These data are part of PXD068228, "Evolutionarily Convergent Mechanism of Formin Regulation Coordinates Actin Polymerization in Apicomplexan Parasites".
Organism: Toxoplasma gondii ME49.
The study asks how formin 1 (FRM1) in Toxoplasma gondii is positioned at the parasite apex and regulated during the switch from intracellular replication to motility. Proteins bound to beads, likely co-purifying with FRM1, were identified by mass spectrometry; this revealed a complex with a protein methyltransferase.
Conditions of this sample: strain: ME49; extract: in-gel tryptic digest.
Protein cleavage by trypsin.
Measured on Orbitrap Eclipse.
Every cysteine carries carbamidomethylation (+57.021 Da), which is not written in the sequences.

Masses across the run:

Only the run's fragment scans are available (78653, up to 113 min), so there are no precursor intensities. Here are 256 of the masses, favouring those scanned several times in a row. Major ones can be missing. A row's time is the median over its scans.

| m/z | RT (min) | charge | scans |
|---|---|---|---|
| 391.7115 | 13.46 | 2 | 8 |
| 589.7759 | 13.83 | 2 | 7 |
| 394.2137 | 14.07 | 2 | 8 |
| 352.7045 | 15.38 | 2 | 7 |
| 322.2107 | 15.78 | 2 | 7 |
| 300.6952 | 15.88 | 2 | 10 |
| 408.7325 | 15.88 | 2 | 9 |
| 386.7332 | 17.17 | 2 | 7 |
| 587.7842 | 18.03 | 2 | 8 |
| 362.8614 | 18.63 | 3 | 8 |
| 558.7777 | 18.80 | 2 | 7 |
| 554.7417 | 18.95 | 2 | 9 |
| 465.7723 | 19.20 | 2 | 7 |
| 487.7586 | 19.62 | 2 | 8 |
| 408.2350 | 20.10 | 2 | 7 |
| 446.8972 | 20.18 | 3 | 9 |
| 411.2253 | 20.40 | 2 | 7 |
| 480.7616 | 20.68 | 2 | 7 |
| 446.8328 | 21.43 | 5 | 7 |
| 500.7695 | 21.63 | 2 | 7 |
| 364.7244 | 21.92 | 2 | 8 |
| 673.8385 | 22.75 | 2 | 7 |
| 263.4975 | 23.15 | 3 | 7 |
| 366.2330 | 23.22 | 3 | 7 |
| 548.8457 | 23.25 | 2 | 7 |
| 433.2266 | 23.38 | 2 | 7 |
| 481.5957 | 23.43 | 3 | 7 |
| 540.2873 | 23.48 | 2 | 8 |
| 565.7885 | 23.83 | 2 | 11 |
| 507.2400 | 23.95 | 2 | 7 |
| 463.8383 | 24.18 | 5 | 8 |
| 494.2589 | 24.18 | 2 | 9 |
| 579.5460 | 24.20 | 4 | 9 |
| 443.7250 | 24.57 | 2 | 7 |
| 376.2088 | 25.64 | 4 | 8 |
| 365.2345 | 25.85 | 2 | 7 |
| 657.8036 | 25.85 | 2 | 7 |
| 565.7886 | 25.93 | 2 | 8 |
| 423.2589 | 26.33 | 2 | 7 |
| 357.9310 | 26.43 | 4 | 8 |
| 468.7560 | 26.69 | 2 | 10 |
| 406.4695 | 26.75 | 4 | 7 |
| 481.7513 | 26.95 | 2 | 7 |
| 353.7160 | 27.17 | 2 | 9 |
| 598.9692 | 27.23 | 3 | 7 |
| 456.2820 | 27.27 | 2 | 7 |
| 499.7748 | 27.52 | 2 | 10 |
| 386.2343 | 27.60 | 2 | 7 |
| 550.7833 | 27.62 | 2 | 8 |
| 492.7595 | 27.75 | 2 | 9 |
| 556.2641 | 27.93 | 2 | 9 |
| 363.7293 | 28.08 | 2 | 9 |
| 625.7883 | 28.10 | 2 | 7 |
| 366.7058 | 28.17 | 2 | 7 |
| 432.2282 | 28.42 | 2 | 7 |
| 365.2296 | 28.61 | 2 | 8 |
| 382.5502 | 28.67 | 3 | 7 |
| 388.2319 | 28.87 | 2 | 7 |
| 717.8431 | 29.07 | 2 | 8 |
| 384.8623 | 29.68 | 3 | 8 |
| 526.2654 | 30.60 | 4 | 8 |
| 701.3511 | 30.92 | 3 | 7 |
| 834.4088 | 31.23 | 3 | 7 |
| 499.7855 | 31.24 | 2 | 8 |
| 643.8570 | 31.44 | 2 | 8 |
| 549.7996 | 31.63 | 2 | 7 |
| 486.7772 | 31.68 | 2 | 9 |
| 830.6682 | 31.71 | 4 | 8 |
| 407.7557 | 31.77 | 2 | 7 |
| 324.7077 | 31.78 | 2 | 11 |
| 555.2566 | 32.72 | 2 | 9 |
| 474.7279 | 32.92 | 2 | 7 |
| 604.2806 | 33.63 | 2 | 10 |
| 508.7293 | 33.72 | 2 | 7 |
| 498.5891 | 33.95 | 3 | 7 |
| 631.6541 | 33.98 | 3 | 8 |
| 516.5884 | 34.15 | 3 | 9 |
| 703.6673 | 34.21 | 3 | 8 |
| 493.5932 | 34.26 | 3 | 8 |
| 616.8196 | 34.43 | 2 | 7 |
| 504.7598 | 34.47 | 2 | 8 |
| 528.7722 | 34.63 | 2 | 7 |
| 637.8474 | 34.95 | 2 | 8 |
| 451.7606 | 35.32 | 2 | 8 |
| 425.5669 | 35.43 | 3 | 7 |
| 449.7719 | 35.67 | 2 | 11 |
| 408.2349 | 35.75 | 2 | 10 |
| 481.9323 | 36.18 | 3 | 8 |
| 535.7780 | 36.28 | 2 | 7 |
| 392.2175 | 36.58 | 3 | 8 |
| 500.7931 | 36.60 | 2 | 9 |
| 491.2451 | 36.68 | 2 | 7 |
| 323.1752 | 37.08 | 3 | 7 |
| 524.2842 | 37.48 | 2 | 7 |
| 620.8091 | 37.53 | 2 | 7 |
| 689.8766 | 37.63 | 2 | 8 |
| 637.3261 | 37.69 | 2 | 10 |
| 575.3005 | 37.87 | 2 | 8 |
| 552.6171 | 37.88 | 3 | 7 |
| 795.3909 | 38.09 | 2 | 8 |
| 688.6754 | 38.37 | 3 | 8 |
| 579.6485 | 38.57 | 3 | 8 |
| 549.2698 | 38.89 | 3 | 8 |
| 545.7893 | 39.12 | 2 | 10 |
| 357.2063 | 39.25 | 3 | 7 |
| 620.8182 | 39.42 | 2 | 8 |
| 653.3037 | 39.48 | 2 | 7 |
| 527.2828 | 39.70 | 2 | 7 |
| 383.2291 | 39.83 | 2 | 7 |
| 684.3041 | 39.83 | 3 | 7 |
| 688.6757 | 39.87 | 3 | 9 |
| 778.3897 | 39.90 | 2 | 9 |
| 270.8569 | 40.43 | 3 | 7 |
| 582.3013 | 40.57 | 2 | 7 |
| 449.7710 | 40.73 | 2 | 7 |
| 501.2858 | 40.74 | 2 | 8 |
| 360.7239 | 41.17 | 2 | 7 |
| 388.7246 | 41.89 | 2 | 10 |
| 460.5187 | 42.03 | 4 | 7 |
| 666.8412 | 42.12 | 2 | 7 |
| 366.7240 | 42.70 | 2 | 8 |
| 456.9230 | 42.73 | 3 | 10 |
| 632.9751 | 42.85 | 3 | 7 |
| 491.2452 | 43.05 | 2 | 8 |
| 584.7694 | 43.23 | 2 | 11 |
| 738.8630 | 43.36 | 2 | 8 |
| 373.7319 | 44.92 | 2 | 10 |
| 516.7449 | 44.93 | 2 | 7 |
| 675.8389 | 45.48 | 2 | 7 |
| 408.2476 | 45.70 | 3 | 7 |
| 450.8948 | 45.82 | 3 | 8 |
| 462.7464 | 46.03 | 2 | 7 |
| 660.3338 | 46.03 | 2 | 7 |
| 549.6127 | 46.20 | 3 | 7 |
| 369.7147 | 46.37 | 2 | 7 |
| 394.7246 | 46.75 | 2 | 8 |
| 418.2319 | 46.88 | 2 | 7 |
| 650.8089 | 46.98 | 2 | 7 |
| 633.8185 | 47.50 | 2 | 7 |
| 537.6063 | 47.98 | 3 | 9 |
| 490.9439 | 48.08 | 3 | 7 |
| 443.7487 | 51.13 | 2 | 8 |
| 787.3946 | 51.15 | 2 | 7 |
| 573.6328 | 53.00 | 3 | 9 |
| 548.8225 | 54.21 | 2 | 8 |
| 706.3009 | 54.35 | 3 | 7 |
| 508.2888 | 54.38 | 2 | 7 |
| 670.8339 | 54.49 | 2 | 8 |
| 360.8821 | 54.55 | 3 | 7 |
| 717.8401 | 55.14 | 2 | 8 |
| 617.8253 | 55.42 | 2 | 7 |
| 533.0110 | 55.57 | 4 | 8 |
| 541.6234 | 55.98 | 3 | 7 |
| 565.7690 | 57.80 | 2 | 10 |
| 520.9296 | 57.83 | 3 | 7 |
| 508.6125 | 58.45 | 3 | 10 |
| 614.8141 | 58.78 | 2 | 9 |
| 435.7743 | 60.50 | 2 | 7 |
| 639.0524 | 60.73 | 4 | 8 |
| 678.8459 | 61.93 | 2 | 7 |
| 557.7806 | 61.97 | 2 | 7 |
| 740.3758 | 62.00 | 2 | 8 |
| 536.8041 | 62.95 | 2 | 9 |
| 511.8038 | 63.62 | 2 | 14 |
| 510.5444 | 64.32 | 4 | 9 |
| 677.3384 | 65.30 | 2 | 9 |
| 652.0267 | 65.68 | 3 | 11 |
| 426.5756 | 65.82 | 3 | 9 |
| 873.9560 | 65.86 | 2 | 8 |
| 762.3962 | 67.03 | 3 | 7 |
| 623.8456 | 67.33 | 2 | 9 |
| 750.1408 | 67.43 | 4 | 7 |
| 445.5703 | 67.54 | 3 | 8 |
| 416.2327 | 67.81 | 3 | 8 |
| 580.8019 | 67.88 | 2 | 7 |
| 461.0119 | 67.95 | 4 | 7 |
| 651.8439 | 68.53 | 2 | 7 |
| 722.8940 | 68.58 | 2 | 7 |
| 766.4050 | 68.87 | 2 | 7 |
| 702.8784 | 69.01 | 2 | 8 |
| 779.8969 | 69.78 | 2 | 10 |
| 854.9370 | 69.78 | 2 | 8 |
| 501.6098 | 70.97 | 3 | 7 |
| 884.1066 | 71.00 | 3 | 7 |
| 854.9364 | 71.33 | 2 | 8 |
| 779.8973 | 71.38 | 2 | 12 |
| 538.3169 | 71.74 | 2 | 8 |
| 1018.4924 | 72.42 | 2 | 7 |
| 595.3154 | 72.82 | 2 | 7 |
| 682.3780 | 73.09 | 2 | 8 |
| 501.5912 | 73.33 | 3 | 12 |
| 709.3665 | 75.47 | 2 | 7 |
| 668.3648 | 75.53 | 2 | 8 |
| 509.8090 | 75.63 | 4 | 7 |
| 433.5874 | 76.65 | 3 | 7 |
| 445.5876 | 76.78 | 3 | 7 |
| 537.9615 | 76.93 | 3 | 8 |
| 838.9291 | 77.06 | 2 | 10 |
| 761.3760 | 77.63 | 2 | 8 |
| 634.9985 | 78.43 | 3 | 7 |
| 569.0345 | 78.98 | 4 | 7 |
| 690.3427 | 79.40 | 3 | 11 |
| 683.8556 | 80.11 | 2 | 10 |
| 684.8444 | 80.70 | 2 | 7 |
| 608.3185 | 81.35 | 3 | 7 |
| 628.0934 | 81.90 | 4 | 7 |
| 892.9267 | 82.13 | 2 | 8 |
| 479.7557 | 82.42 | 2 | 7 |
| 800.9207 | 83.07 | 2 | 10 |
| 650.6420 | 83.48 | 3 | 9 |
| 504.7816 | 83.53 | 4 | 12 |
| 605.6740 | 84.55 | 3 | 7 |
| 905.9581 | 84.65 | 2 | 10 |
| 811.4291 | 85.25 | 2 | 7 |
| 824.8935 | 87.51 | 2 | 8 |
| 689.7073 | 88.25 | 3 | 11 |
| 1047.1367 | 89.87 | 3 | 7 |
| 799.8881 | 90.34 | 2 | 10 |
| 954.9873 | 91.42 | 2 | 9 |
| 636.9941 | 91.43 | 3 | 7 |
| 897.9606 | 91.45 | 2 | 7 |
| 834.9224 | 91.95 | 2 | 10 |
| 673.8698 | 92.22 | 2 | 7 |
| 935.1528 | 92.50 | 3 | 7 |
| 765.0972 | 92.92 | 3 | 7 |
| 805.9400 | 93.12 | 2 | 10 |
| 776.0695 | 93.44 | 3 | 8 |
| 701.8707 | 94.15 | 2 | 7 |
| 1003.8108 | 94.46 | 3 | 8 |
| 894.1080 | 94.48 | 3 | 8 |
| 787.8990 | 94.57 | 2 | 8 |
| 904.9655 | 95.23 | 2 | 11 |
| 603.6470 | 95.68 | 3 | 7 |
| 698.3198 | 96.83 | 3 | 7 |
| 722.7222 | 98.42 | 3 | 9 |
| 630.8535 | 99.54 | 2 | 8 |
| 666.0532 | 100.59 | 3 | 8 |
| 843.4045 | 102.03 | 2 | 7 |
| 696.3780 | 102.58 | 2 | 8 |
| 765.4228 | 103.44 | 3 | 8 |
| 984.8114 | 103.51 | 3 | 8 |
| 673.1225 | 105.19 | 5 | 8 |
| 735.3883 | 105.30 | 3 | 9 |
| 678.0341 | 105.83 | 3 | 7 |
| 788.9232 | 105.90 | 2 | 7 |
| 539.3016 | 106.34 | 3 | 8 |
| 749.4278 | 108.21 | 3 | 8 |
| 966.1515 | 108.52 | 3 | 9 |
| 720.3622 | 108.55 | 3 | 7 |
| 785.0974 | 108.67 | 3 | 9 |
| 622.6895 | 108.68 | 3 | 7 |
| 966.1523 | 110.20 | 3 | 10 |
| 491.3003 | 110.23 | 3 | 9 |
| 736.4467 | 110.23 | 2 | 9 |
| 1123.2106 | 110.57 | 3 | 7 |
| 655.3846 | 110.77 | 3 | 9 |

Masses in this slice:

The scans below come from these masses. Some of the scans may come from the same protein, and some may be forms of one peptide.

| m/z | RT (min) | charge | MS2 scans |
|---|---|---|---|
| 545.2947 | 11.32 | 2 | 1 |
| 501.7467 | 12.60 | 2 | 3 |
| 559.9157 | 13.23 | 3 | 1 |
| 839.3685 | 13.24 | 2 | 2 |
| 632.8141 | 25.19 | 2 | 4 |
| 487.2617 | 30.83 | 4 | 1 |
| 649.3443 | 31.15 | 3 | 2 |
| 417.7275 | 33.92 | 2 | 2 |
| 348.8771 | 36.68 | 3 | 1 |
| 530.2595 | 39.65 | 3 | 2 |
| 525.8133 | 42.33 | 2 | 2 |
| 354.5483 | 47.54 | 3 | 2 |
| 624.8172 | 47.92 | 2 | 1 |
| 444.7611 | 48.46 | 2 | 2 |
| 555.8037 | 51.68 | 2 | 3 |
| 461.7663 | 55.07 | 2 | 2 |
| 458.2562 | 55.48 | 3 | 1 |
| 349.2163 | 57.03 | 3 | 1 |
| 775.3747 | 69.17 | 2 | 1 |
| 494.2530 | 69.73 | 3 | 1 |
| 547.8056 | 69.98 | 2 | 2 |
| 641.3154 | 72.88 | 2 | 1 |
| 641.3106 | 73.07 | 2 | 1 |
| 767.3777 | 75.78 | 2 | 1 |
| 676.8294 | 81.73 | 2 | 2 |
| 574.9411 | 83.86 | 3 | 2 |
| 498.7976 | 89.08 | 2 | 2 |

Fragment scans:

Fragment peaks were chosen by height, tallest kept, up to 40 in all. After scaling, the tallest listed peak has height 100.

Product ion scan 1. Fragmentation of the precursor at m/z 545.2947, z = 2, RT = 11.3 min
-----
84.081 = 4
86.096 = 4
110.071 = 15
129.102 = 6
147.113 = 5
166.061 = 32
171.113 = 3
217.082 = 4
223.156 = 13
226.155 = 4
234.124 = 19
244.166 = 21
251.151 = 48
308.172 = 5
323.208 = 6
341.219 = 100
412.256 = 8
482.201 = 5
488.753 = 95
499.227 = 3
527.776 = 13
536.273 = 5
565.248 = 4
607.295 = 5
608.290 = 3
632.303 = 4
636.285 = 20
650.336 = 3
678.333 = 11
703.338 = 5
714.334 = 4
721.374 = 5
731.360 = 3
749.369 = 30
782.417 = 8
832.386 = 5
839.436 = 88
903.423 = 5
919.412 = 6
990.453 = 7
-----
Candidate: IHGGGNAAAPPK
Chance of being right: 99%
Identified fragments:
y(1)	147.11
y(2)	244.17
y(3)	341.22
y(4)	412.26
y(9)	782.42
y(10)	839.44
y(11)^2	488.75
b(2)	251.15
b(3)	308.17
b(7)	607.30
b(8)	678.33
b(9)	749.37
y(1)-H2O	129.10
y(2)-H2O	226.16
y(3)-H2O	323.21
b(9)-H2O	731.36
a(2)	223.16
a(8)	650.34
a(9)	721.37
imm K-NH3	84.08
imm L/I	86.10
imm H	110.07

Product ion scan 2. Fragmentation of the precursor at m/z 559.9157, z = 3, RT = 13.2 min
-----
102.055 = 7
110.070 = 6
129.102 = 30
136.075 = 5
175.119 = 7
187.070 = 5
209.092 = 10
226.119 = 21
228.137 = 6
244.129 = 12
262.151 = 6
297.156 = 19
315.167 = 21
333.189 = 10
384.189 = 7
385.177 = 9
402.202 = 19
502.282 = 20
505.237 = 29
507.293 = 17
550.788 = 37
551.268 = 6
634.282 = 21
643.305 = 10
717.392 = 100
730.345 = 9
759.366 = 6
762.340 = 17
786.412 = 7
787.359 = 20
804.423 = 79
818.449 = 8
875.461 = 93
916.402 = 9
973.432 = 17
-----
Candidate: RLEEDSGEGAEGDASR
Chance of being right: 99%
Identified fragments:
y(1)	175.12
y(2)	262.15
y(3)	333.19
y(5)	505.24
y(6)	634.28
y(8)	762.34
b(5)	643.31
b(6)	730.35
b(7)	787.36
b(8)	916.40
b(9)	973.43
b(7)-H2O^2	385.18
a(7)	759.37
imm E	102.06

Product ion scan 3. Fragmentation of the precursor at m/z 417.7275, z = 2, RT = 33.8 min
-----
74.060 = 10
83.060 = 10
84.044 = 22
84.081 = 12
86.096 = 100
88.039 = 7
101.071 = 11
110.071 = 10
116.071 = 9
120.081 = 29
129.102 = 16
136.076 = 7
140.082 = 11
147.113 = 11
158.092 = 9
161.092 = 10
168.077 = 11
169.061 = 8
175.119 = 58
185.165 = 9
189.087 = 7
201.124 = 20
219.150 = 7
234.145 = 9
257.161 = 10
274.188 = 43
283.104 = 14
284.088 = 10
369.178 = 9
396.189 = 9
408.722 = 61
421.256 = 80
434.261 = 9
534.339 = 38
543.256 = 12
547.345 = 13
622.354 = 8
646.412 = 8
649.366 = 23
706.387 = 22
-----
Candidate: QGDLFVR
Chance of being right: 99%
Identified fragments:
y(1)	175.12
y(2)	274.19
y(3)	421.26
y(4)	534.34
y(5)	649.37
y(6)	706.39
y(2)-NH3	257.16
b(2)-H2O	168.08
b(2)-NH3	169.06
b(3)-H2O	283.10
b(3)-NH3	284.09
b(4)-H2O	396.19
b(5)-H2O	543.26
a(1)	101.07
a(2)	158.09
precursor-H2O^2	408.72
imm Q-NH3	84.04
imm L/I	86.10
imm D	88.04
imm F	120.08

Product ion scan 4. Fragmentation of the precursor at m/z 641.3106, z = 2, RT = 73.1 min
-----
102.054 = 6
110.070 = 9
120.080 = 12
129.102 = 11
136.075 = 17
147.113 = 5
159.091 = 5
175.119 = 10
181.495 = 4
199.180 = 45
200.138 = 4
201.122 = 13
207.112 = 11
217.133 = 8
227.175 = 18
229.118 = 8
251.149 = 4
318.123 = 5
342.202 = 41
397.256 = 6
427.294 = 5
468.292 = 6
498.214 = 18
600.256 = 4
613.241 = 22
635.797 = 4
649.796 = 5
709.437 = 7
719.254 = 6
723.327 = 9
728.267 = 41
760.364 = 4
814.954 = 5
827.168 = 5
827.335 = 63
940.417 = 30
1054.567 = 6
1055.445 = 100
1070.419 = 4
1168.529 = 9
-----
Candidate: LLDIVDDYCR
Chance of being right: 99%
Identified fragments:
y(1)	175.12
y(3)	498.21
y(4)	613.24
y(5)	728.27
y(6)	827.34
y(7)	940.42
y(8)	1055.45
y(9)	1168.53
b(2)	227.18
b(3)	342.20
y(2)-NH3	318.12
a(2)	199.18
internal LD-CO	201.12
internal LD	229.12
imm Y	136.08

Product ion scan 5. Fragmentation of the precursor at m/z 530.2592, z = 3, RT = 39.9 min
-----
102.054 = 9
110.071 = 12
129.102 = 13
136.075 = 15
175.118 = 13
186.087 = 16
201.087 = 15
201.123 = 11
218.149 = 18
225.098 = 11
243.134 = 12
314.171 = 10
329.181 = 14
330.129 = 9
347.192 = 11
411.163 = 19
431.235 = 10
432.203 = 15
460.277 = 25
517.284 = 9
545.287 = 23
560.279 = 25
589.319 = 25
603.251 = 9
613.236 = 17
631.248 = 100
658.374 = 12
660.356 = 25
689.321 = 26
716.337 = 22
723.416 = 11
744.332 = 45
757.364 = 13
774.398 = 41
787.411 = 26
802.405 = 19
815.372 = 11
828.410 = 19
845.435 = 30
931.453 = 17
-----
Candidate: HSGEYGLANAELEAK
Chance of being right: 99%
Identified fragments:
y(2)	218.15
y(3)	347.19
y(4)	460.28
y(5)	589.32
y(6)	660.36
y(7)	774.40
y(8)	845.44
b(2)	225.10
b(4)	411.16
b(6)	631.25
b(7)	744.33
b(8)	815.37
y(1)-H2O	129.10
y(2)-NH3	201.12
y(3)-H2O	329.18
y(7)-NH3	757.36
y(8)-NH3	828.41
b(6)-H2O	613.24
a(6)	603.25
a(7)	716.34
internal AN	186.09
internal AE	201.09
internal EL	243.13
internal AEL	314.17
imm E	102.05
imm H	110.07
imm Y	136.08
Apparently also in the isolation window: RM(+15.99)QLLELEEQQR, charge 3, m/z 530.28; its peaks: y(1) 175.12, y(3) 431.24, b(3) 432.20, b(4) 545.29, y(4) 560.28, b(5) 658.37, y(5) 689.32, b(6) 787.41, y(6) 802.41, y(7) 931.45

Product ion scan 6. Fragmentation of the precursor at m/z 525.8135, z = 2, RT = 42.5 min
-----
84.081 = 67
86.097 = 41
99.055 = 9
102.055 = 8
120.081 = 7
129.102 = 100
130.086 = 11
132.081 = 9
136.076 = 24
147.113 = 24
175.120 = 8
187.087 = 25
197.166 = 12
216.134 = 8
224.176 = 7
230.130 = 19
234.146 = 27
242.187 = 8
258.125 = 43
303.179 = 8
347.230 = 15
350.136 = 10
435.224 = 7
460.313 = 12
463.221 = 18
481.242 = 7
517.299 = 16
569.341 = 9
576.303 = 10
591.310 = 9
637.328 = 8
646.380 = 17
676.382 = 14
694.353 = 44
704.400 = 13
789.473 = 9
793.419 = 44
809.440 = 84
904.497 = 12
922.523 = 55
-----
Candidate: KLYADILSK
Chance of being right: 99%
Identified fragments:
y(1)	147.11
y(2)	234.15
y(3)	347.23
y(4)	460.31
y(6)	646.38
y(7)	809.44
y(8)	922.52
b(2)	242.19
b(5)	591.31
b(6)	704.40
y(1)-H2O	129.10
y(1)-NH3	130.09
y(2)-H2O	216.13
b(2)-H2O	224.18
precursor-NH3^2	517.30
internal YAD	350.14
internal LYAD	463.22
imm K-NH3	84.08
imm L/I	86.10
imm Y	136.08

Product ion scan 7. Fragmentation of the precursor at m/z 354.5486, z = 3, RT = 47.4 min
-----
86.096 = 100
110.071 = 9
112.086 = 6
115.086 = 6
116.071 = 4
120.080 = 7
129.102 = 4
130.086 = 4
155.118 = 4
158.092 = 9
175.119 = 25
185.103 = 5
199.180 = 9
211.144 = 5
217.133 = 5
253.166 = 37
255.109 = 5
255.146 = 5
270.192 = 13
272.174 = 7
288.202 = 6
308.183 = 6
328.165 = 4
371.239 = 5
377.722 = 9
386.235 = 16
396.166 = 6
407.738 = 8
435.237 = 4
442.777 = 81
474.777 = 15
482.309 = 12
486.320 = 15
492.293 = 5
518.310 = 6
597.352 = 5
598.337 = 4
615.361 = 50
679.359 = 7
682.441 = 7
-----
Candidate: ILRPFM(+15.99)LR
Chance of being right: 98%
Identified fragments:
y(1)	175.12
y(2)	288.20
y(3)	435.24
y(5)	679.36
y(7)^2	474.78
y(1)-NH3	158.09
y(2)-H2O	270.19
y(3)-CH4SO	371.24
y(4)-CH4SO	518.31
y(5)-CH4SO	615.36
y(7)-CH4SO^2	442.78
a(2)	199.18
imm L/I	86.10
imm R-NH3	112.09
imm F	120.08

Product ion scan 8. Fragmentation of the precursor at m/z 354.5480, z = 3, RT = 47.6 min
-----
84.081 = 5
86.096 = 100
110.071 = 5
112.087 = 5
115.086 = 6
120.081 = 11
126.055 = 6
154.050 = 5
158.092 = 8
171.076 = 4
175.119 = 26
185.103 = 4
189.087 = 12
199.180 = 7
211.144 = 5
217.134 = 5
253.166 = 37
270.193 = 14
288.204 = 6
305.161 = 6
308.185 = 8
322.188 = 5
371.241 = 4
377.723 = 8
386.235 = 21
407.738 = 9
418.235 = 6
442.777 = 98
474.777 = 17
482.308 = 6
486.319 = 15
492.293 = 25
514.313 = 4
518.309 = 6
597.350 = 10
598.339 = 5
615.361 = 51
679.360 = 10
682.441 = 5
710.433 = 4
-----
The same precursor as scan 7 and at about the same time. The peaks in common include that scan's y(1), y(2), y(5) and y(7)^2.
Candidate: ILRPFM(+15.99)LR
Chance of being right: 99%
Identified fragments:
y(1)	175.12
y(2)	288.20
y(5)	679.36
y(6)^2	418.24
y(7)^2	474.78
y(1)-NH3	158.09
y(2)-H2O	270.19
y(3)-CH4SO	371.24
y(4)-CH4SO	518.31
y(5)-CH4SO	615.36
y(6)-CH4SO^2	386.24
y(7)-CH4SO^2	442.78
b(6)-CH4SO	710.43
a(2)	199.18
internal LRPF	514.31
imm L/I	86.10
imm R-NH3	112.09
imm F	120.08

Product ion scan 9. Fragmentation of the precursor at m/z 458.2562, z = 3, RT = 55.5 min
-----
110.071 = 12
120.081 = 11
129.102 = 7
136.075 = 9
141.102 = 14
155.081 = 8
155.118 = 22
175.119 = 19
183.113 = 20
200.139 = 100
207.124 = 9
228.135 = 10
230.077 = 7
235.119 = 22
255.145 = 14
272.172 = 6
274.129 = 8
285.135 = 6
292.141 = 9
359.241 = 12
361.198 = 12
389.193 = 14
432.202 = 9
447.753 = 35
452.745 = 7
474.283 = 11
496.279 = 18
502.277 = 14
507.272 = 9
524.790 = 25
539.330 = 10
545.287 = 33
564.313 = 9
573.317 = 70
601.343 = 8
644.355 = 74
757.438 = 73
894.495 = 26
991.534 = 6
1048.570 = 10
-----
Candidate: NIPGPHLVICPR
Chance of being right: 99%
Identified fragments:
y(1)	175.12
y(2)	272.17
y(3)	432.20
y(4)	545.29
y(5)	644.36
y(6)	757.44
y(7)	894.50
y(7)^2	447.75
y(8)^2	496.28
y(9)	1048.57
y(9)^2	524.79
y(10)^2	573.32
b(2)	228.14
y(2)-NH3	255.15
a(2)	200.14
internal PG	155.08
internal PH-CO	207.12
internal PH	235.12
internal GPH	292.14
internal PGPH	389.19
internal PGPHL	502.28
internal PGPHLV	601.34
imm H	110.07

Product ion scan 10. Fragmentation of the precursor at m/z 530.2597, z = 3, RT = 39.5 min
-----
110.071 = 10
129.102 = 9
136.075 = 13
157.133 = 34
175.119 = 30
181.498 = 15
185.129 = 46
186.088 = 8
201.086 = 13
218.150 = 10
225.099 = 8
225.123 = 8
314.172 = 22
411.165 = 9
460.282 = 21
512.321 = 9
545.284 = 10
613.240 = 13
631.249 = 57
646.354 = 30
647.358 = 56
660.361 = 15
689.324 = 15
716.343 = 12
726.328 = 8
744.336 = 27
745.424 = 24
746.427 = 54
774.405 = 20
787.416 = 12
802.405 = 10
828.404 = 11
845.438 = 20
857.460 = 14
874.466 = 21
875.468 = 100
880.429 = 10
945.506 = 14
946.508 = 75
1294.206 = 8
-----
The same precursor as scan 5 and at about the same time. The peaks in common include scan 5's b(4), b(6), b(7), y(2), y(4), y(6), y(7) and y(8).
Candidate: HSGEYGLANAELEAK
Chance of being right: 99%
Identified fragments:
y(2)	218.15
y(4)	460.28
y(6)	660.36
y(7)	774.41
y(8)	845.44
b(2)	225.10
b(4)	411.17
b(6)	631.25
b(7)	744.34
y(1)-H2O	129.10
y(8)-NH3	828.40
b(6)-H2O	613.24
b(7)-H2O	726.33
a(7)	716.34
internal AEL	314.17
imm H	110.07
imm Y	136.08

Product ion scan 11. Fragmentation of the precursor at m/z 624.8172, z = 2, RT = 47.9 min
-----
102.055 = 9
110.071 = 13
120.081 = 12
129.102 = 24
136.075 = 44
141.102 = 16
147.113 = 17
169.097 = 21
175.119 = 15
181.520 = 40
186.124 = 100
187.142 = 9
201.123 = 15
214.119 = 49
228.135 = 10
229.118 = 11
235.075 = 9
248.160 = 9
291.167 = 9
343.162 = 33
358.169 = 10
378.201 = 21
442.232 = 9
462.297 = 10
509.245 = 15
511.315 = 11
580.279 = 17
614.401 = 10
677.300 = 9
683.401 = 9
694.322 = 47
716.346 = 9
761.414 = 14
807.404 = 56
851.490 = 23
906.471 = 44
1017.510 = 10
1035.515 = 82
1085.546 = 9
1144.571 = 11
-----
Candidate: NVEVLNAMSGSK
Chance of being right: 99%
Identified fragments:
y(1)	147.11
y(3)	291.17
y(4)	378.20
y(5)	509.25
y(6)	580.28
y(7)	694.32
y(8)	807.40
y(9)	906.47
y(10)	1035.52
b(2)	214.12
b(3)	343.16
b(4)	442.23
y(1)-H2O	129.10
y(7)-NH3	677.30
y(10)-H2O	1017.51
a(2)	186.12
internal VE-CO	201.12
internal LN	228.14
internal VE	229.12
imm E	102.06

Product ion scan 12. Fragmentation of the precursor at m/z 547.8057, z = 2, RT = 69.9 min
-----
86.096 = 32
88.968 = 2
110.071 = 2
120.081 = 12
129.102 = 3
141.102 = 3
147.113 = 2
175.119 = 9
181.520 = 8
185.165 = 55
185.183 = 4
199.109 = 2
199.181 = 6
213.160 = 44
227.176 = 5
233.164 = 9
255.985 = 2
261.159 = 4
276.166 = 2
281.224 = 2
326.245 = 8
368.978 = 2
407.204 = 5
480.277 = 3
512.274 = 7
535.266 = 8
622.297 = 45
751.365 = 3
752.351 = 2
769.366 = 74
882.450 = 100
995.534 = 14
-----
Candidate: VLLFSQMTR
Chance of being right: 99%
Identified fragments:
y(1)	175.12
y(2)	276.17
y(3)	407.20
y(4)	535.27
y(5)	622.30
y(6)	769.37
y(7)	882.45
y(8)	995.53
b(2)	213.16
b(3)	326.25
a(2)	185.17
internal LL-CO	199.18
internal LL	227.18
internal LF-CO	233.16
internal LF	261.16
imm L/I	86.10
imm F	120.08

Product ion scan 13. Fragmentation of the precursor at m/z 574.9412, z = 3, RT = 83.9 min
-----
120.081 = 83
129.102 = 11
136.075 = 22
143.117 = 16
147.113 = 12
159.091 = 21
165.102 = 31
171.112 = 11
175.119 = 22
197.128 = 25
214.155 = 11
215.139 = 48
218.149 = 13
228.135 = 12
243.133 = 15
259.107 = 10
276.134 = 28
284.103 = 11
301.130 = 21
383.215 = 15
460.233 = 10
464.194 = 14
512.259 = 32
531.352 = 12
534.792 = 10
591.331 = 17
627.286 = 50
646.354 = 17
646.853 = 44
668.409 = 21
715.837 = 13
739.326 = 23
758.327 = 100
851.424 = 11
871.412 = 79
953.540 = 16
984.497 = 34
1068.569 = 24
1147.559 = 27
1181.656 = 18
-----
Candidate: FQWNYLIMDEAHR
Chance of being right: 99%
Identified fragments:
y(1)	175.12
y(3)	383.22
y(4)	512.26
y(5)	627.29
y(6)	758.33
y(7)	871.41
y(8)	984.50
y(9)	1147.56
b(2)	276.13
b(5)	739.33
y(11)-NH3^2	715.84
b(2)-NH3	259.11
internal WN	301.13
internal WNY	464.19
imm F	120.08
imm Y	136.08
imm W	159.09

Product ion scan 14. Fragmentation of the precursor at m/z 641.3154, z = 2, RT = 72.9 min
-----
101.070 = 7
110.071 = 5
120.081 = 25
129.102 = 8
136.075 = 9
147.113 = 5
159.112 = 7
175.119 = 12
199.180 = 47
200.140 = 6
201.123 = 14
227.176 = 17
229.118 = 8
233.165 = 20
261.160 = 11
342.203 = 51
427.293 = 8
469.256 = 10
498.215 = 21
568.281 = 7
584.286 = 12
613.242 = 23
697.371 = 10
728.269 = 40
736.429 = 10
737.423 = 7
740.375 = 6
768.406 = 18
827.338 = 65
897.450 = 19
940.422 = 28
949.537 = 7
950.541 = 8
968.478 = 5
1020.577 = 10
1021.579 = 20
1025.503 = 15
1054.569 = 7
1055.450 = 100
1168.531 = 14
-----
The same precursor as scan 4 and at about the same time. The peaks in common include that scan's y(1), y(3), y(4), y(5), y(6), y(7), y(8) and y(9).
Candidate: LLDIVDDYCR
Chance of being right: 90%
Identified fragments:
y(1)	175.12
y(3)	498.22
y(4)	613.24
y(5)	728.27
y(6)	827.34
y(7)	940.42
y(8)	1055.45
y(9)	1168.53
b(2)	227.18
b(3)	342.20
a(2)	199.18
internal LD-CO	201.12
internal LD	229.12
imm Y	136.08

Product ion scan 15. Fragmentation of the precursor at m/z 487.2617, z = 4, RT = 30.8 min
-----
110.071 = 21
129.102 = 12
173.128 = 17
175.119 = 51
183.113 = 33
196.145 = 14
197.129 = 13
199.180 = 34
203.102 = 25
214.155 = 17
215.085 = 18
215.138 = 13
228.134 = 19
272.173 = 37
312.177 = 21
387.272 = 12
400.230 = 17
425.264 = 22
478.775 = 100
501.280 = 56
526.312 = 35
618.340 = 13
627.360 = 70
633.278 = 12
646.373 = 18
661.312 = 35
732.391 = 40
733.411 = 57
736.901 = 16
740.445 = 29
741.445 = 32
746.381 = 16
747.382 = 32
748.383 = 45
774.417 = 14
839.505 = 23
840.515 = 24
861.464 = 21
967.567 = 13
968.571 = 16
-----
Candidate: LNTEQQQHQVITTLHR
Chance of being right: 99%
Identified fragments:
y(1)	175.12
y(2)	312.18
y(3)	425.26
y(4)	526.31
y(5)	627.36
y(6)	740.45
y(7)	839.51
y(8)	967.57
b(2)	228.13
imm H	110.07
y(7) M+1	840.52
y(8) M+1	968.57

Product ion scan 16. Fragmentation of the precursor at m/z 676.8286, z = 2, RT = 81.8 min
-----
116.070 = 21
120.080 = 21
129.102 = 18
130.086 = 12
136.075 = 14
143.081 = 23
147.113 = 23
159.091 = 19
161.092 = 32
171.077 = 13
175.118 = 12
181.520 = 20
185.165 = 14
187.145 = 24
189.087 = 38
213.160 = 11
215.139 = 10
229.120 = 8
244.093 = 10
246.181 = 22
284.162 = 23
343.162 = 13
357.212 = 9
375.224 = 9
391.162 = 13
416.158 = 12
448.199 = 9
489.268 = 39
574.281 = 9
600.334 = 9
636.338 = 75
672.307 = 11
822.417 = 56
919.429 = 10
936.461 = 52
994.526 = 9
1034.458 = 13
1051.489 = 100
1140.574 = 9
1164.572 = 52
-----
Candidate: STLDNWFNEVK
Chance of being right: 99%
Identified fragments:
y(1)	147.11
y(2)	246.18
y(3)	375.22
y(4)	489.27
y(5)	636.34
y(6)	822.42
y(7)	936.46
y(8)	1051.49
y(9)	1164.57
b(2)	189.09
y(1)-H2O	129.10
y(1)-NH3	130.09
y(3)-H2O	357.21
y(7)-NH3	919.43
y(8)-NH3	1034.46
y(9)-NH3^2	574.28
b(2)-H2O	171.08
b(3)-H2O	284.16
a(2)	161.09
internal TL-CO	187.15
internal TL	215.14
internal LD	229.12
internal NE	244.09
internal LDN	343.16
internal FNE	391.16
internal DNW	416.16
internal NWF	448.20
imm F	120.08
imm W	159.09

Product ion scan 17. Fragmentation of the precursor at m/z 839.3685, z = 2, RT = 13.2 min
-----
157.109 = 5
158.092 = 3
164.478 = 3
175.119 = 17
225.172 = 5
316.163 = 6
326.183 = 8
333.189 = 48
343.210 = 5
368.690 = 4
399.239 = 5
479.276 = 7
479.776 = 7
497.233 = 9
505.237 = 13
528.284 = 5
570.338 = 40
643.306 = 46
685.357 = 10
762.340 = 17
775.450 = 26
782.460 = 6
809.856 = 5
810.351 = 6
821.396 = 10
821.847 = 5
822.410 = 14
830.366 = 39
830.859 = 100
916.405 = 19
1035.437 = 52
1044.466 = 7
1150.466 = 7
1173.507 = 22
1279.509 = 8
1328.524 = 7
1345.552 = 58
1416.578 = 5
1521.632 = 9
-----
Same neutral mass as scan 2, in a different charge state and at about the same time. Recurring here: that scan's b(5), b(8), y(1), y(3), y(5) and y(8).
Candidate: RLEEDSGEGAEGDASR
Chance of being right: 99%
Identified fragments:
y(1)	175.12
y(3)	333.19
y(5)	505.24
y(8)	762.34
y(11)	1035.44
y(12)	1150.47
y(13)	1279.51
y(15)	1521.63
b(3)	399.24
b(4)	528.28
b(5)	643.31
b(8)	916.41
b(10)	1044.47
b(11)	1173.51
b(13)	1345.55
b(14)	1416.58
y(1)-H2O	157.11
y(1)-NH3	158.09
y(3)-NH3	316.16
b(13)-NH3	1328.52
precursor-H2O^2	830.37
precursor-NH3^2	830.86

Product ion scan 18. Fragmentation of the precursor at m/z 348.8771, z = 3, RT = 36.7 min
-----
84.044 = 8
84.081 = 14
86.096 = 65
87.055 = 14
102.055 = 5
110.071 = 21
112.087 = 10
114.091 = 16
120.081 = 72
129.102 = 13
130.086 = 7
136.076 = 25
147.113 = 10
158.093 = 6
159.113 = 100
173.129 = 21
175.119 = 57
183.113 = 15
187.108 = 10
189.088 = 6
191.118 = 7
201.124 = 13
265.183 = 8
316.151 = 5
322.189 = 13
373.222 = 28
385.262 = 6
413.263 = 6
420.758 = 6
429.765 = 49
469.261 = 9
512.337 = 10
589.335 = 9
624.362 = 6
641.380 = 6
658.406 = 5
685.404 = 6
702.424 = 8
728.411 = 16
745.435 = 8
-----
Candidate: SVLSEVVRR
Chance of being right: 99%
Identified fragments:
y(1)	175.12
y(4)^2	265.18
y(5)	658.41
y(6)	745.44
y(6)^2	373.22
y(7)^2	429.77
b(2)	187.11
y(1)-NH3	158.09
y(3)-NH3	413.26
y(4)-NH3	512.34
y(5)-NH3	641.38
y(6)-NH3	728.41
y(7)-H2O^2	420.76
a(2)	159.11
internal LS-CO	173.13
internal LS-H2O	183.11
internal LS	201.12
internal SEV	316.15
imm E-H2O	84.04
imm L/I	86.10
imm E	102.06
imm R-NH3	112.09

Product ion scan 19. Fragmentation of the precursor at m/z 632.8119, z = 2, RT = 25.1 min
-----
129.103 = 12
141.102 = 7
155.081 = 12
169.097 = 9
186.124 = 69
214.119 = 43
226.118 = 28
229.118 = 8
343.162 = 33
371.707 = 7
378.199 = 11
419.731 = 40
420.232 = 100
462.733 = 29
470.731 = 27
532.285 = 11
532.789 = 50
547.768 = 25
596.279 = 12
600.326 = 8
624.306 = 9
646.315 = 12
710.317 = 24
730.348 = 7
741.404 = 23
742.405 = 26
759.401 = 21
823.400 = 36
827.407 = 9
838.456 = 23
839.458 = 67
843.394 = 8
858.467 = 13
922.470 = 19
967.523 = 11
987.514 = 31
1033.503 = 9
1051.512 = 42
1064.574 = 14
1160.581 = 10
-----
Compared with scan 11, the neutral mass is about 15.99 Da heavier. The peaks in common include that scan's b(2), b(3) and y(4). Moved by the same mass: scan 11's y(6) to 596.28, y(7) to 710.32, y(8) to 823.40, y(9) to 922.47, y(10) to 1051.51.
Candidate: NVEVLNAM(+15.99)SGSK
Chance of being right: 99%
Identified fragments:
y(4)	378.20
y(6)	596.28
y(7)	710.32
y(8)	823.40
y(9)	922.47
y(10)	1051.51
b(2)	214.12
b(3)	343.16
y(1)-H2O	129.10
y(7)-CH4SO	646.32
y(8)-CH4SO	759.40
y(9)-CH4SO	858.47
y(10)-CH4SO	987.51
y(10)-H2O	1033.50
a(2)	186.12
precursor-NH3^2	624.31

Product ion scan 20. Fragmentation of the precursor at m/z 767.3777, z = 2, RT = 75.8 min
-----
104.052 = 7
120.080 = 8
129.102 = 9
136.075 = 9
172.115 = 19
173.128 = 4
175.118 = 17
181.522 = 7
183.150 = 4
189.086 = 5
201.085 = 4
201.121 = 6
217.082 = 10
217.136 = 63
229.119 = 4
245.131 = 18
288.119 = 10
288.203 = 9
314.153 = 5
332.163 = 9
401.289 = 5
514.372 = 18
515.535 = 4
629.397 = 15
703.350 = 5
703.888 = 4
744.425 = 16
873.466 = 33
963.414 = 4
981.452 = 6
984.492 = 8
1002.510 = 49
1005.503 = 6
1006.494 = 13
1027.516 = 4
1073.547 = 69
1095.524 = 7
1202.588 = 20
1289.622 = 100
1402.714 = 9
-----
Candidate: MLSEAEEDDILLR
Chance of being right: 99%
Identified fragments:
y(1)	175.12
y(2)	288.20
y(3)	401.29
y(4)	514.37
y(5)	629.40
y(6)	744.43
y(7)	873.47
y(8)	1002.51
y(9)	1073.55
y(10)	1202.59
y(11)	1289.62
y(12)	1402.71
b(2)	245.13
b(3)	332.16
y(8)-H2O	984.49
b(3)-H2O	314.15
a(2)	217.14
internal LS-CO	173.13
internal SE-CO	189.09
internal EA	201.09
internal LS	201.12
internal SE	217.08
internal DI	229.12
internal SEA	288.12
imm M	104.05

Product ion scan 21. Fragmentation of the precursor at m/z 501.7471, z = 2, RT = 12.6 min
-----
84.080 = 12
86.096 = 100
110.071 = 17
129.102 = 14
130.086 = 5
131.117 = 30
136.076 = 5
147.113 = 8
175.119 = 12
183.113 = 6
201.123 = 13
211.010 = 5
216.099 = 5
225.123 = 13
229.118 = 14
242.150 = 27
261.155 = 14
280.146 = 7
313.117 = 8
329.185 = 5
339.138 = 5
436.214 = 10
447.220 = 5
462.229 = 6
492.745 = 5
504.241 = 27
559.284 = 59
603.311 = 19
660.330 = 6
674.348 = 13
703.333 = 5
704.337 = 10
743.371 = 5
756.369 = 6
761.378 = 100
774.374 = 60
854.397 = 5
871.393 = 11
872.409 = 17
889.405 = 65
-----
Candidate: IDGGTPGTER
Chance of being right: 99%
Identified fragments:
y(1)	175.12
y(4)	462.23
y(5)	559.28
y(5)^2	280.15
y(6)	660.33
y(8)	774.37
y(9)	889.41
b(2)	229.12
y(8)-H2O	756.37
y(9)-H2O	871.39
a(2)	201.12
precursor-H2O^2	492.75
internal GGT	216.10
imm L/I	86.10

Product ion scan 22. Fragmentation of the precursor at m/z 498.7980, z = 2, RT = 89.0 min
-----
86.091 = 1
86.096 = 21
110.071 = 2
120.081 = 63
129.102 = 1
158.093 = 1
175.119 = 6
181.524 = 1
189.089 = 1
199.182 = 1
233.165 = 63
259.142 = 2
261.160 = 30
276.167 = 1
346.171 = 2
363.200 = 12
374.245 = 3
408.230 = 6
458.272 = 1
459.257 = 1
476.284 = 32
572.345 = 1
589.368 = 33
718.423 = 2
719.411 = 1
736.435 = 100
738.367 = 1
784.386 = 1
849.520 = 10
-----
Candidate: FLFLLSTR
Chance of being right: 99%
Identified fragments:
y(1)	175.12
y(2)	276.17
y(3)	363.20
y(4)	476.28
y(5)	589.37
y(6)	736.44
y(7)	849.52
b(2)	261.16
b(3)	408.23
y(1)-NH3	158.09
y(2)-NH3	259.14
y(3)-NH3	346.17
y(4)-H2O	458.27
y(4)-NH3	459.26
y(5)-NH3	572.35
y(6)-H2O	718.42
y(6)-NH3	719.41
a(2)	233.17
internal ST	189.09
internal LFL	374.25
imm L/I	86.10
imm F	120.08

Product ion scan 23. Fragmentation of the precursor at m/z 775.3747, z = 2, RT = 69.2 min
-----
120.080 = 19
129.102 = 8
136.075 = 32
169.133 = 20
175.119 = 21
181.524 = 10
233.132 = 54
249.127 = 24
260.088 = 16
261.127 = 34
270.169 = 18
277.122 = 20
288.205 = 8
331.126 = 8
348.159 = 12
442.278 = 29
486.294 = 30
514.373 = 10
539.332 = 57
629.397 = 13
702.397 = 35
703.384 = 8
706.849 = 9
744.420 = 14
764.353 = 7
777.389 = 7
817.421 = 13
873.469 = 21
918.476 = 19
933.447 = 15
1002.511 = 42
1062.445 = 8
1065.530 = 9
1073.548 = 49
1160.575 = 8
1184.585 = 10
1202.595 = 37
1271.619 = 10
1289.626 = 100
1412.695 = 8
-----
Against scan 20, this peptide measures about 15.99 Da heavier. Shared peaks include that scan's y(4), y(5), y(6), y(7), y(8), y(9), y(10) and y(11). Moved by the same mass: that scan's b(2) to 261.13, b(3) to 348.16.
Candidate: M(+15.99)LSEAEEDDILLR
Chance of being right: 99%
Identified fragments:
y(1)	175.12
y(2)	288.21
y(4)	514.37
y(5)	629.40
y(6)	744.42
y(7)	873.47
y(8)	1002.51
y(9)	1073.55
y(10)	1202.60
y(11)	1289.63
b(2)	261.13
b(3)	348.16
y(10)-H2O	1184.59
y(11)-H2O	1271.62
a(2)	233.13

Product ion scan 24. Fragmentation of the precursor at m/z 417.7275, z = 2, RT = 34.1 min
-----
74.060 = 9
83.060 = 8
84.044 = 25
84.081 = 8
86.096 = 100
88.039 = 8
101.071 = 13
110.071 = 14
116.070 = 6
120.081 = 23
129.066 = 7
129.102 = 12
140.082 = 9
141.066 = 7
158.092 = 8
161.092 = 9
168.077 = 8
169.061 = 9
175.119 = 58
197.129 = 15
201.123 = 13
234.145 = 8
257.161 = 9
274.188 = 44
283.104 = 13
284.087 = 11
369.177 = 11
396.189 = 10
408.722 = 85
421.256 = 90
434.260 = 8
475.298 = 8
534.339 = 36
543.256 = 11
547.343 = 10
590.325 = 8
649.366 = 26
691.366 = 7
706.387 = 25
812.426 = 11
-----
Same precursor as scan 3 and at about the same time. Shared peaks include that scan's y(1), y(2), y(3), y(4), y(5) and y(6).
Candidate: QGDLFVR
Chance of being right: 99%
Identified fragments:
y(1)	175.12
y(2)	274.19
y(3)	421.26
y(4)	534.34
y(5)	649.37
y(6)	706.39
y(2)-NH3	257.16
b(2)-H2O	168.08
b(2)-NH3	169.06
b(3)-H2O	283.10
b(3)-NH3	284.09
b(4)-H2O	396.19
b(5)-H2O	543.26
a(1)	101.07
a(2)	158.09
precursor-H2O^2	408.72
imm Q-NH3	84.04
imm L/I	86.10
imm D	88.04
imm F	120.08

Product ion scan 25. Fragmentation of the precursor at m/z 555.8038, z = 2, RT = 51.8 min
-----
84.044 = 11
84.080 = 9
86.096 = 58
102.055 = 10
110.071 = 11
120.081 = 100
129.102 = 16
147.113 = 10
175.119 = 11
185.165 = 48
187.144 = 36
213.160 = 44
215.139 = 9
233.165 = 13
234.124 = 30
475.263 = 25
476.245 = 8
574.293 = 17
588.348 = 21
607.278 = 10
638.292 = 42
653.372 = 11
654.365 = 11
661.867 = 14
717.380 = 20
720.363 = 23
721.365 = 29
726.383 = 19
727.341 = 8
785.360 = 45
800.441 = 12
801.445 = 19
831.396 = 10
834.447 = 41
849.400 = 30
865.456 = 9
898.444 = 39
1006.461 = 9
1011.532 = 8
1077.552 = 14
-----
Compared with scan 12, the neutral mass is about 16.00 Da heavier. Shared peaks include scan 12's b(2) and y(1). Moved by the same mass: that scan's y(5) to 638.29, y(6) to 785.36, y(7) to 898.44, y(8) to 1011.53.
Candidate: VLLFSQM(+15.99)TR
Chance of being right: 99%
Identified fragments:
y(1)	175.12
y(5)	638.29
y(6)	785.36
y(7)	898.44
y(8)	1011.53
b(2)	213.16
y(5)-CH4SO	574.29
y(6)-CH4SO	721.37
y(7)-CH4SO	834.45
a(2)	185.17
imm Q-NH3	84.04
imm L/I	86.10
imm F	120.08

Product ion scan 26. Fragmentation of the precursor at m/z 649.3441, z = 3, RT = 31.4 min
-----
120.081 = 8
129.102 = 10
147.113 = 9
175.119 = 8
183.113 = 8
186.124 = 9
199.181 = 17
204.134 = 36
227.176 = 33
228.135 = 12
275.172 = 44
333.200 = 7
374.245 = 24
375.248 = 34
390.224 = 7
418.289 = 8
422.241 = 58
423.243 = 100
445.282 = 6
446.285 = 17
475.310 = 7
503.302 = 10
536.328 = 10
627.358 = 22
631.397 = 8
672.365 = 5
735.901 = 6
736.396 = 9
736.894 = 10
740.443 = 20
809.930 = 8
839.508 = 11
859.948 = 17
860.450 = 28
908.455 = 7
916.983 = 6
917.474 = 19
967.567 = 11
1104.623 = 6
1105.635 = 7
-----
The same neutral mass as scan 15, at another charge. The peaks in common include that scan's b(2), y(1), y(5), y(6), y(7) and y(8).
Candidate: LNTEQQQHQVITTLHR
Chance of being right: 99%
Identified fragments:
y(1)	175.12
y(5)	627.36
y(6)	740.44
y(7)	839.51
y(8)	967.57
y(9)	1104.62
y(14)^2	859.95
y(15)^2	916.98
b(2)	228.14
y(11)-NH3^2	672.37
y(12)-H2O^2	735.90
y(12)-NH3^2	736.40
y(15)-NH3^2	908.46
y(12)-NH3^2 M+1	736.89
y(14)^2 M+1	860.45
y(9) M+1	1105.64

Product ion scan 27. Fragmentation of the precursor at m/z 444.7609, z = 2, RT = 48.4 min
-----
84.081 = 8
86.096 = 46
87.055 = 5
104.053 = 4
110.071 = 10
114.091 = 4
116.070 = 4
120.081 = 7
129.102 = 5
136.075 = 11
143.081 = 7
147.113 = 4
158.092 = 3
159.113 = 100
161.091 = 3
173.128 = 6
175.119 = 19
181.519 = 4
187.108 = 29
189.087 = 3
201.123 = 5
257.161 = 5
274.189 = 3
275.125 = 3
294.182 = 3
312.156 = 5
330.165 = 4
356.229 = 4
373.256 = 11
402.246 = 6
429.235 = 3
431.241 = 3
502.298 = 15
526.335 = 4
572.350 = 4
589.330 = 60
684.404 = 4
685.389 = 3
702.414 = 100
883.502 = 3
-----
Compared with scan 18, the neutral mass is about 156.10 Da lighter. Recurring here: that scan's b(2) and y(1). Shifted by that mass: that scan's y(5) to 502.30 (y(4) here), y(6) to 589.33 (y(5) here).
Candidate: SVLSEVVR
Chance of being right: 99%
Identified fragments:
y(1)	175.12
y(2)	274.19
y(3)	373.26
y(4)	502.30
y(5)	589.33
y(6)	702.41
b(2)	187.11
y(1)-NH3	158.09
y(2)-NH3	257.16
y(3)-NH3	356.23
y(6)-H2O	684.40
y(6)-NH3	685.39
a(2)	159.11
internal LS-CO	173.13
internal LS	201.12
internal LSE-H2O	312.16
internal LSE	330.17
internal VLSE	429.24
imm L/I	86.10

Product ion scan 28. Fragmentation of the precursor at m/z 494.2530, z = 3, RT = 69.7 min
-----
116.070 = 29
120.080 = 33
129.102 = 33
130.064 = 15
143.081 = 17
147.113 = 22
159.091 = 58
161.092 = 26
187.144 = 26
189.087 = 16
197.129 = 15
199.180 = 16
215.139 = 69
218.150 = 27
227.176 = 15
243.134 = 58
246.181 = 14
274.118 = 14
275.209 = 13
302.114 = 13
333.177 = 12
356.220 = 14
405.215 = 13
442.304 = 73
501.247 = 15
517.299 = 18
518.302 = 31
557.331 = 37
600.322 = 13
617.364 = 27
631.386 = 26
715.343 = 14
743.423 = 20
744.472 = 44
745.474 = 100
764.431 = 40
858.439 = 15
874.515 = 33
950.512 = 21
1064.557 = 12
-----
Relative to scan 16, the neutral mass is about 128.09 Da heavier. The peaks in common include that scan's b(2) and y(1). Moved by the same mass: that scan's y(4) to 617.36 (y(5) here), y(5) to 764.43 (y(6) here), y(6) to 950.51 (y(7) here), y(7) to 1064.56 (y(8) here).
Candidate: STLDNWFNEVKK
Chance of being right: 99%
Identified fragments:
y(1)	147.11
y(2)	275.21
y(5)	617.36
y(6)	764.43
y(7)	950.51
y(8)	1064.56
b(2)	189.09
y(1)-H2O	129.10
a(2)	161.09
imm F	120.08
imm W	159.09

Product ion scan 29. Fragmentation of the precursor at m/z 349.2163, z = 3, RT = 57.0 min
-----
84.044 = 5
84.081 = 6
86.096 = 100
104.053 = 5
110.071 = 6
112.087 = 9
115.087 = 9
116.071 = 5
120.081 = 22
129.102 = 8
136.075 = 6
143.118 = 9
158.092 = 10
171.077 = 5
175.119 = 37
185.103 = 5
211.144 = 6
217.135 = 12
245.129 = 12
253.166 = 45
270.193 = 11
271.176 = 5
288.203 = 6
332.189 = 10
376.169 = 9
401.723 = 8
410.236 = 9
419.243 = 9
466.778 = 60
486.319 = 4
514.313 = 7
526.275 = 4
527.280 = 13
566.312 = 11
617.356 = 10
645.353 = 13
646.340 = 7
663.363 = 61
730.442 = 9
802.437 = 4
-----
Against scan 8, the neutral mass is about 16.00 Da lighter. Shared peaks include scan 8's y(1) and y(2). Moved by the same mass, divided by the ion's charge: that scan's y(5) to 663.36, y(6)^2 to 410.24, y(7)^2 to 466.78.
Candidate: ILRPFMLR
Chance of being right: 99%
Identified fragments:
y(1)	175.12
y(2)	288.20
y(3)	419.24
y(4)	566.31
y(5)	663.36
y(5)^2	332.19
y(6)^2	410.24
y(7)^2	466.78
y(1)-NH3	158.09
y(2)-H2O	270.19
y(2)-NH3	271.18
y(5)-NH3	646.34
y(6)-NH3	802.44
y(6)-NH3^2	401.72
internal PF-CO	217.14
internal PF	245.13
internal PFM	376.17
internal LRPF	514.31
imm L/I	86.10
imm M	104.05
imm R-NH3	112.09
imm F	120.08

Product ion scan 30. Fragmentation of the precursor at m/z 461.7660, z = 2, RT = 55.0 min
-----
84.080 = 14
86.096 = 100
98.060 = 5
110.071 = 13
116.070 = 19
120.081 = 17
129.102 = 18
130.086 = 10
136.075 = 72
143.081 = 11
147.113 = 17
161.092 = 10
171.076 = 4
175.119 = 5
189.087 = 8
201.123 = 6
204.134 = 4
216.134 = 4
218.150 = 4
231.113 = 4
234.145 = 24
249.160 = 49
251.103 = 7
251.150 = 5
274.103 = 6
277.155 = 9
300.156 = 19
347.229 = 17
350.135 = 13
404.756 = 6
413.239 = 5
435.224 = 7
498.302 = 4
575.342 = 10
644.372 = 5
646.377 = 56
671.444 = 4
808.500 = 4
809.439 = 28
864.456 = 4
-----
Relative to scan 6, this peptide measures about 128.09 Da lighter. Recurring here: that scan's y(1), y(2), y(3), y(6) and y(7).
Candidate: LYADILSK
Chance of being right: 99%
Identified fragments:
y(1)	147.11
y(2)	234.15
y(3)	347.23
y(5)	575.34
y(6)	646.38
y(7)	809.44
b(2)	277.16
y(1)-H2O	129.10
y(1)-NH3	130.09
y(2)-H2O	216.13
a(2)	249.16
internal LS	201.12
internal ADI	300.16
internal YAD	350.14
internal ADIL	413.24
imm K-NH3	84.08
imm L/I	86.10
imm Y	136.08

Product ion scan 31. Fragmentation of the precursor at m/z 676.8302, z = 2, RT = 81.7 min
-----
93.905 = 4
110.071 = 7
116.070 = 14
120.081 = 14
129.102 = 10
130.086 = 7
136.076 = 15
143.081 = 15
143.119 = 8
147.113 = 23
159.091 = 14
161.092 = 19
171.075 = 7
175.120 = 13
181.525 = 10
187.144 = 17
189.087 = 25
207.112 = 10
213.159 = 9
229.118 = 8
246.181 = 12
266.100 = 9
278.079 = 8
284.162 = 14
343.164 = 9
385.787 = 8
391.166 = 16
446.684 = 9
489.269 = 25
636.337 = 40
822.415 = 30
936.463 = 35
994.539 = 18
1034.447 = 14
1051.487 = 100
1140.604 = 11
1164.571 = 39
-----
Same precursor as scan 16 and at about the same time. The peaks in common include that scan's y(1), y(2), y(4), y(5), y(6), y(7), y(8) and y(9).
Candidate: STLDNWFNEVK
Chance of being right: 99%
Identified fragments:
y(1)	147.11
y(2)	246.18
y(4)	489.27
y(5)	636.34
y(6)	822.42
y(7)	936.46
y(8)	1051.49
y(9)	1164.57
b(2)	189.09
y(1)-H2O	129.10
y(1)-NH3	130.09
b(2)-H2O	171.08
b(3)-H2O	284.16
a(2)	161.09
internal LD	229.12
internal LDN	343.16
imm F	120.08
imm W	159.09

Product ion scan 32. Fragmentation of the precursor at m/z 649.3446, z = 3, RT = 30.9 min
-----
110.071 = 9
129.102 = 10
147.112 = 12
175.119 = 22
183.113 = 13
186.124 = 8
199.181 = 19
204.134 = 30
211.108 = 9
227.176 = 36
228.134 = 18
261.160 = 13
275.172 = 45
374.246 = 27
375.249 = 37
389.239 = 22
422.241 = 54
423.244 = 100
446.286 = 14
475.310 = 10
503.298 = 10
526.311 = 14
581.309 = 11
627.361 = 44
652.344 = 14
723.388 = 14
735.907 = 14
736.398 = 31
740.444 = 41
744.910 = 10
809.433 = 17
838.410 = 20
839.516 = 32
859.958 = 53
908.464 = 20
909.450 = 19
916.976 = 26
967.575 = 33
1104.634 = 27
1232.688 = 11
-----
Same precursor as scan 26 and at about the same time. Recurring here: scan 26's y(1), y(5), y(6), y(7), y(8), y(9), y(14)^2 and y(15)^2.
Candidate: LNTEQQQHQVITTLHR
Chance of being right: 99%
Identified fragments:
y(1)	175.12
y(4)	526.31
y(5)	627.36
y(6)	740.44
y(7)	839.52
y(8)	967.58
y(9)	1104.63
y(10)	1232.69
y(12)^2	744.91
y(13)^2	809.43
y(14)^2	859.96
y(15)^2	916.98
b(2)	228.13
y(12)-H2O^2	735.91
y(12)-NH3^2	736.40
y(15)-NH3^2	908.46
b(2)-NH3	211.11
imm H	110.07
Apparently also in the isolation window: SGDEADAAFSATR, charge 2, m/z 649.29; its peaks: y(5) 581.31, y(6) 652.34, y(7) 723.39, y(8) 838.41, y(9) 909.45

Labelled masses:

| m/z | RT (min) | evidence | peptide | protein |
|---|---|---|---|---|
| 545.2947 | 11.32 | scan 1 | IHGGGNAAAPPK | SWI2/SNF2 ISWI-like (AT hook) (A0A7J6K661) |
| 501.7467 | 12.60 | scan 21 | IDGGTPGTER | SWI2/SNF2 ISWI-like (AT hook) (A0A7J6K661) |
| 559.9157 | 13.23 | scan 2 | RLEEDSGEGAEGDASR | SWI2/SNF2 ISWI-like (AT hook) (A0A7J6K661) |
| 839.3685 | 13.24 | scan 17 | RLEEDSGEGAEGDASR | SWI2/SNF2 ISWI-like (AT hook) (A0A7J6K661) |
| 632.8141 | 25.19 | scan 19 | NVEVLNAM(+15.99)SGSK | SWI2/SNF2 ISWI-like (AT hook) (A0A7J6K661) |
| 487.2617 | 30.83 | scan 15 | LNTEQQQHQVITTLHR | SWI2/SNF2 ISWI-like (AT hook) (A0A7J6K661) |
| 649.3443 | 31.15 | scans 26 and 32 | LNTEQQQHQVITTLHR | SWI2/SNF2 ISWI-like (AT hook) (A0A7J6K661) |
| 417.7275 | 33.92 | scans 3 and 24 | QGDLFVR | SWI2/SNF2 ISWI-like (AT hook) (A0A7J6K661) |
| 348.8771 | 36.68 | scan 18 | SVLSEVVRR | SWI2/SNF2 ISWI-like (AT hook) (A0A7J6K661) |
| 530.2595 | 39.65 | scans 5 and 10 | HSGEYGLANAELEAK | SWI2/SNF2 ISWI-like (AT hook) (A0A7J6K661) |
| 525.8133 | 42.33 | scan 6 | KLYADILSK | SWI2/SNF2 ISWI-like (AT hook) (A0A7J6K661) |
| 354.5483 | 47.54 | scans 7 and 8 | ILRPFM(+15.99)LR | SWI2/SNF2 ISWI-like (AT hook) (A0A7J6K661) |
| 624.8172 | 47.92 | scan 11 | NVEVLNAMSGSK | SWI2/SNF2 ISWI-like (AT hook) (A0A7J6K661) |
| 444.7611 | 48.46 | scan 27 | SVLSEVVR | SWI2/SNF2 ISWI-like (AT hook) (A0A7J6K661) |
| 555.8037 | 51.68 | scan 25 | VLLFSQM(+15.99)TR | SWI2/SNF2 ISWI-like (AT hook) (A0A7J6K661) |
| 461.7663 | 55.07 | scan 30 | LYADILSK | SWI2/SNF2 ISWI-like (AT hook) (A0A7J6K661) |
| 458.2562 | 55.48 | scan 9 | NIPGPHLVICPR | SWI2/SNF2 ISWI-like (AT hook) (A0A7J6K661) |
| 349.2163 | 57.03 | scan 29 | ILRPFMLR | SWI2/SNF2 ISWI-like (AT hook) (A0A7J6K661) |
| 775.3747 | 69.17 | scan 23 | M(+15.99)LSEAEEDDILLR | SWI2/SNF2 ISWI-like (AT hook) (A0A7J6K661) |
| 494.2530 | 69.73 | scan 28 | STLDNWFNEVKK | SWI2/SNF2 ISWI-like (AT hook) (A0A7J6K661) |
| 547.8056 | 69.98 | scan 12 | VLLFSQMTR | SWI2/SNF2 ISWI-like (AT hook) (A0A7J6K661) |
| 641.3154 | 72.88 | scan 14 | LLDIVDDYCR | SWI2/SNF2 ISWI-like (AT hook) (A0A7J6K661) |
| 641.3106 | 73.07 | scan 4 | LLDIVDDYCR | SWI2/SNF2 ISWI-like (AT hook) (A0A7J6K661) |
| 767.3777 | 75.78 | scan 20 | MLSEAEEDDILLR | SWI2/SNF2 ISWI-like (AT hook) (A0A7J6K661) |
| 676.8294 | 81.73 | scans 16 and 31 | STLDNWFNEVK | SWI2/SNF2 ISWI-like (AT hook) (A0A7J6K661) |
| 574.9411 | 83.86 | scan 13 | FQWNYLIMDEAHR | SWI2/SNF2 ISWI-like (AT hook) (A0A7J6K661) |
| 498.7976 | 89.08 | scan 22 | FLFLLSTR | SWI2/SNF2 ISWI-like (AT hook) (A0A7J6K661) |

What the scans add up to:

- Scans 1, 2, 3, 4, 5, 6, 7, 8, 9, 10, 11, 12, 13, 14, 15, 16, 17, 18, 19, 20, 21, 22, 23, 24, 25, 26, 27, 28, 29, 30, 31 and 32: 20 peptides of SWI2/SNF2 ISWI-like (AT hook) (TGRH88_078180, A0A7J6K661). These scans cover residues 100-114, 129-140, 152-187, 246-269, 320-332, 338-346, 394-417, 445-465, 524-542, 551-560 and 575-582 of its 1556 residues.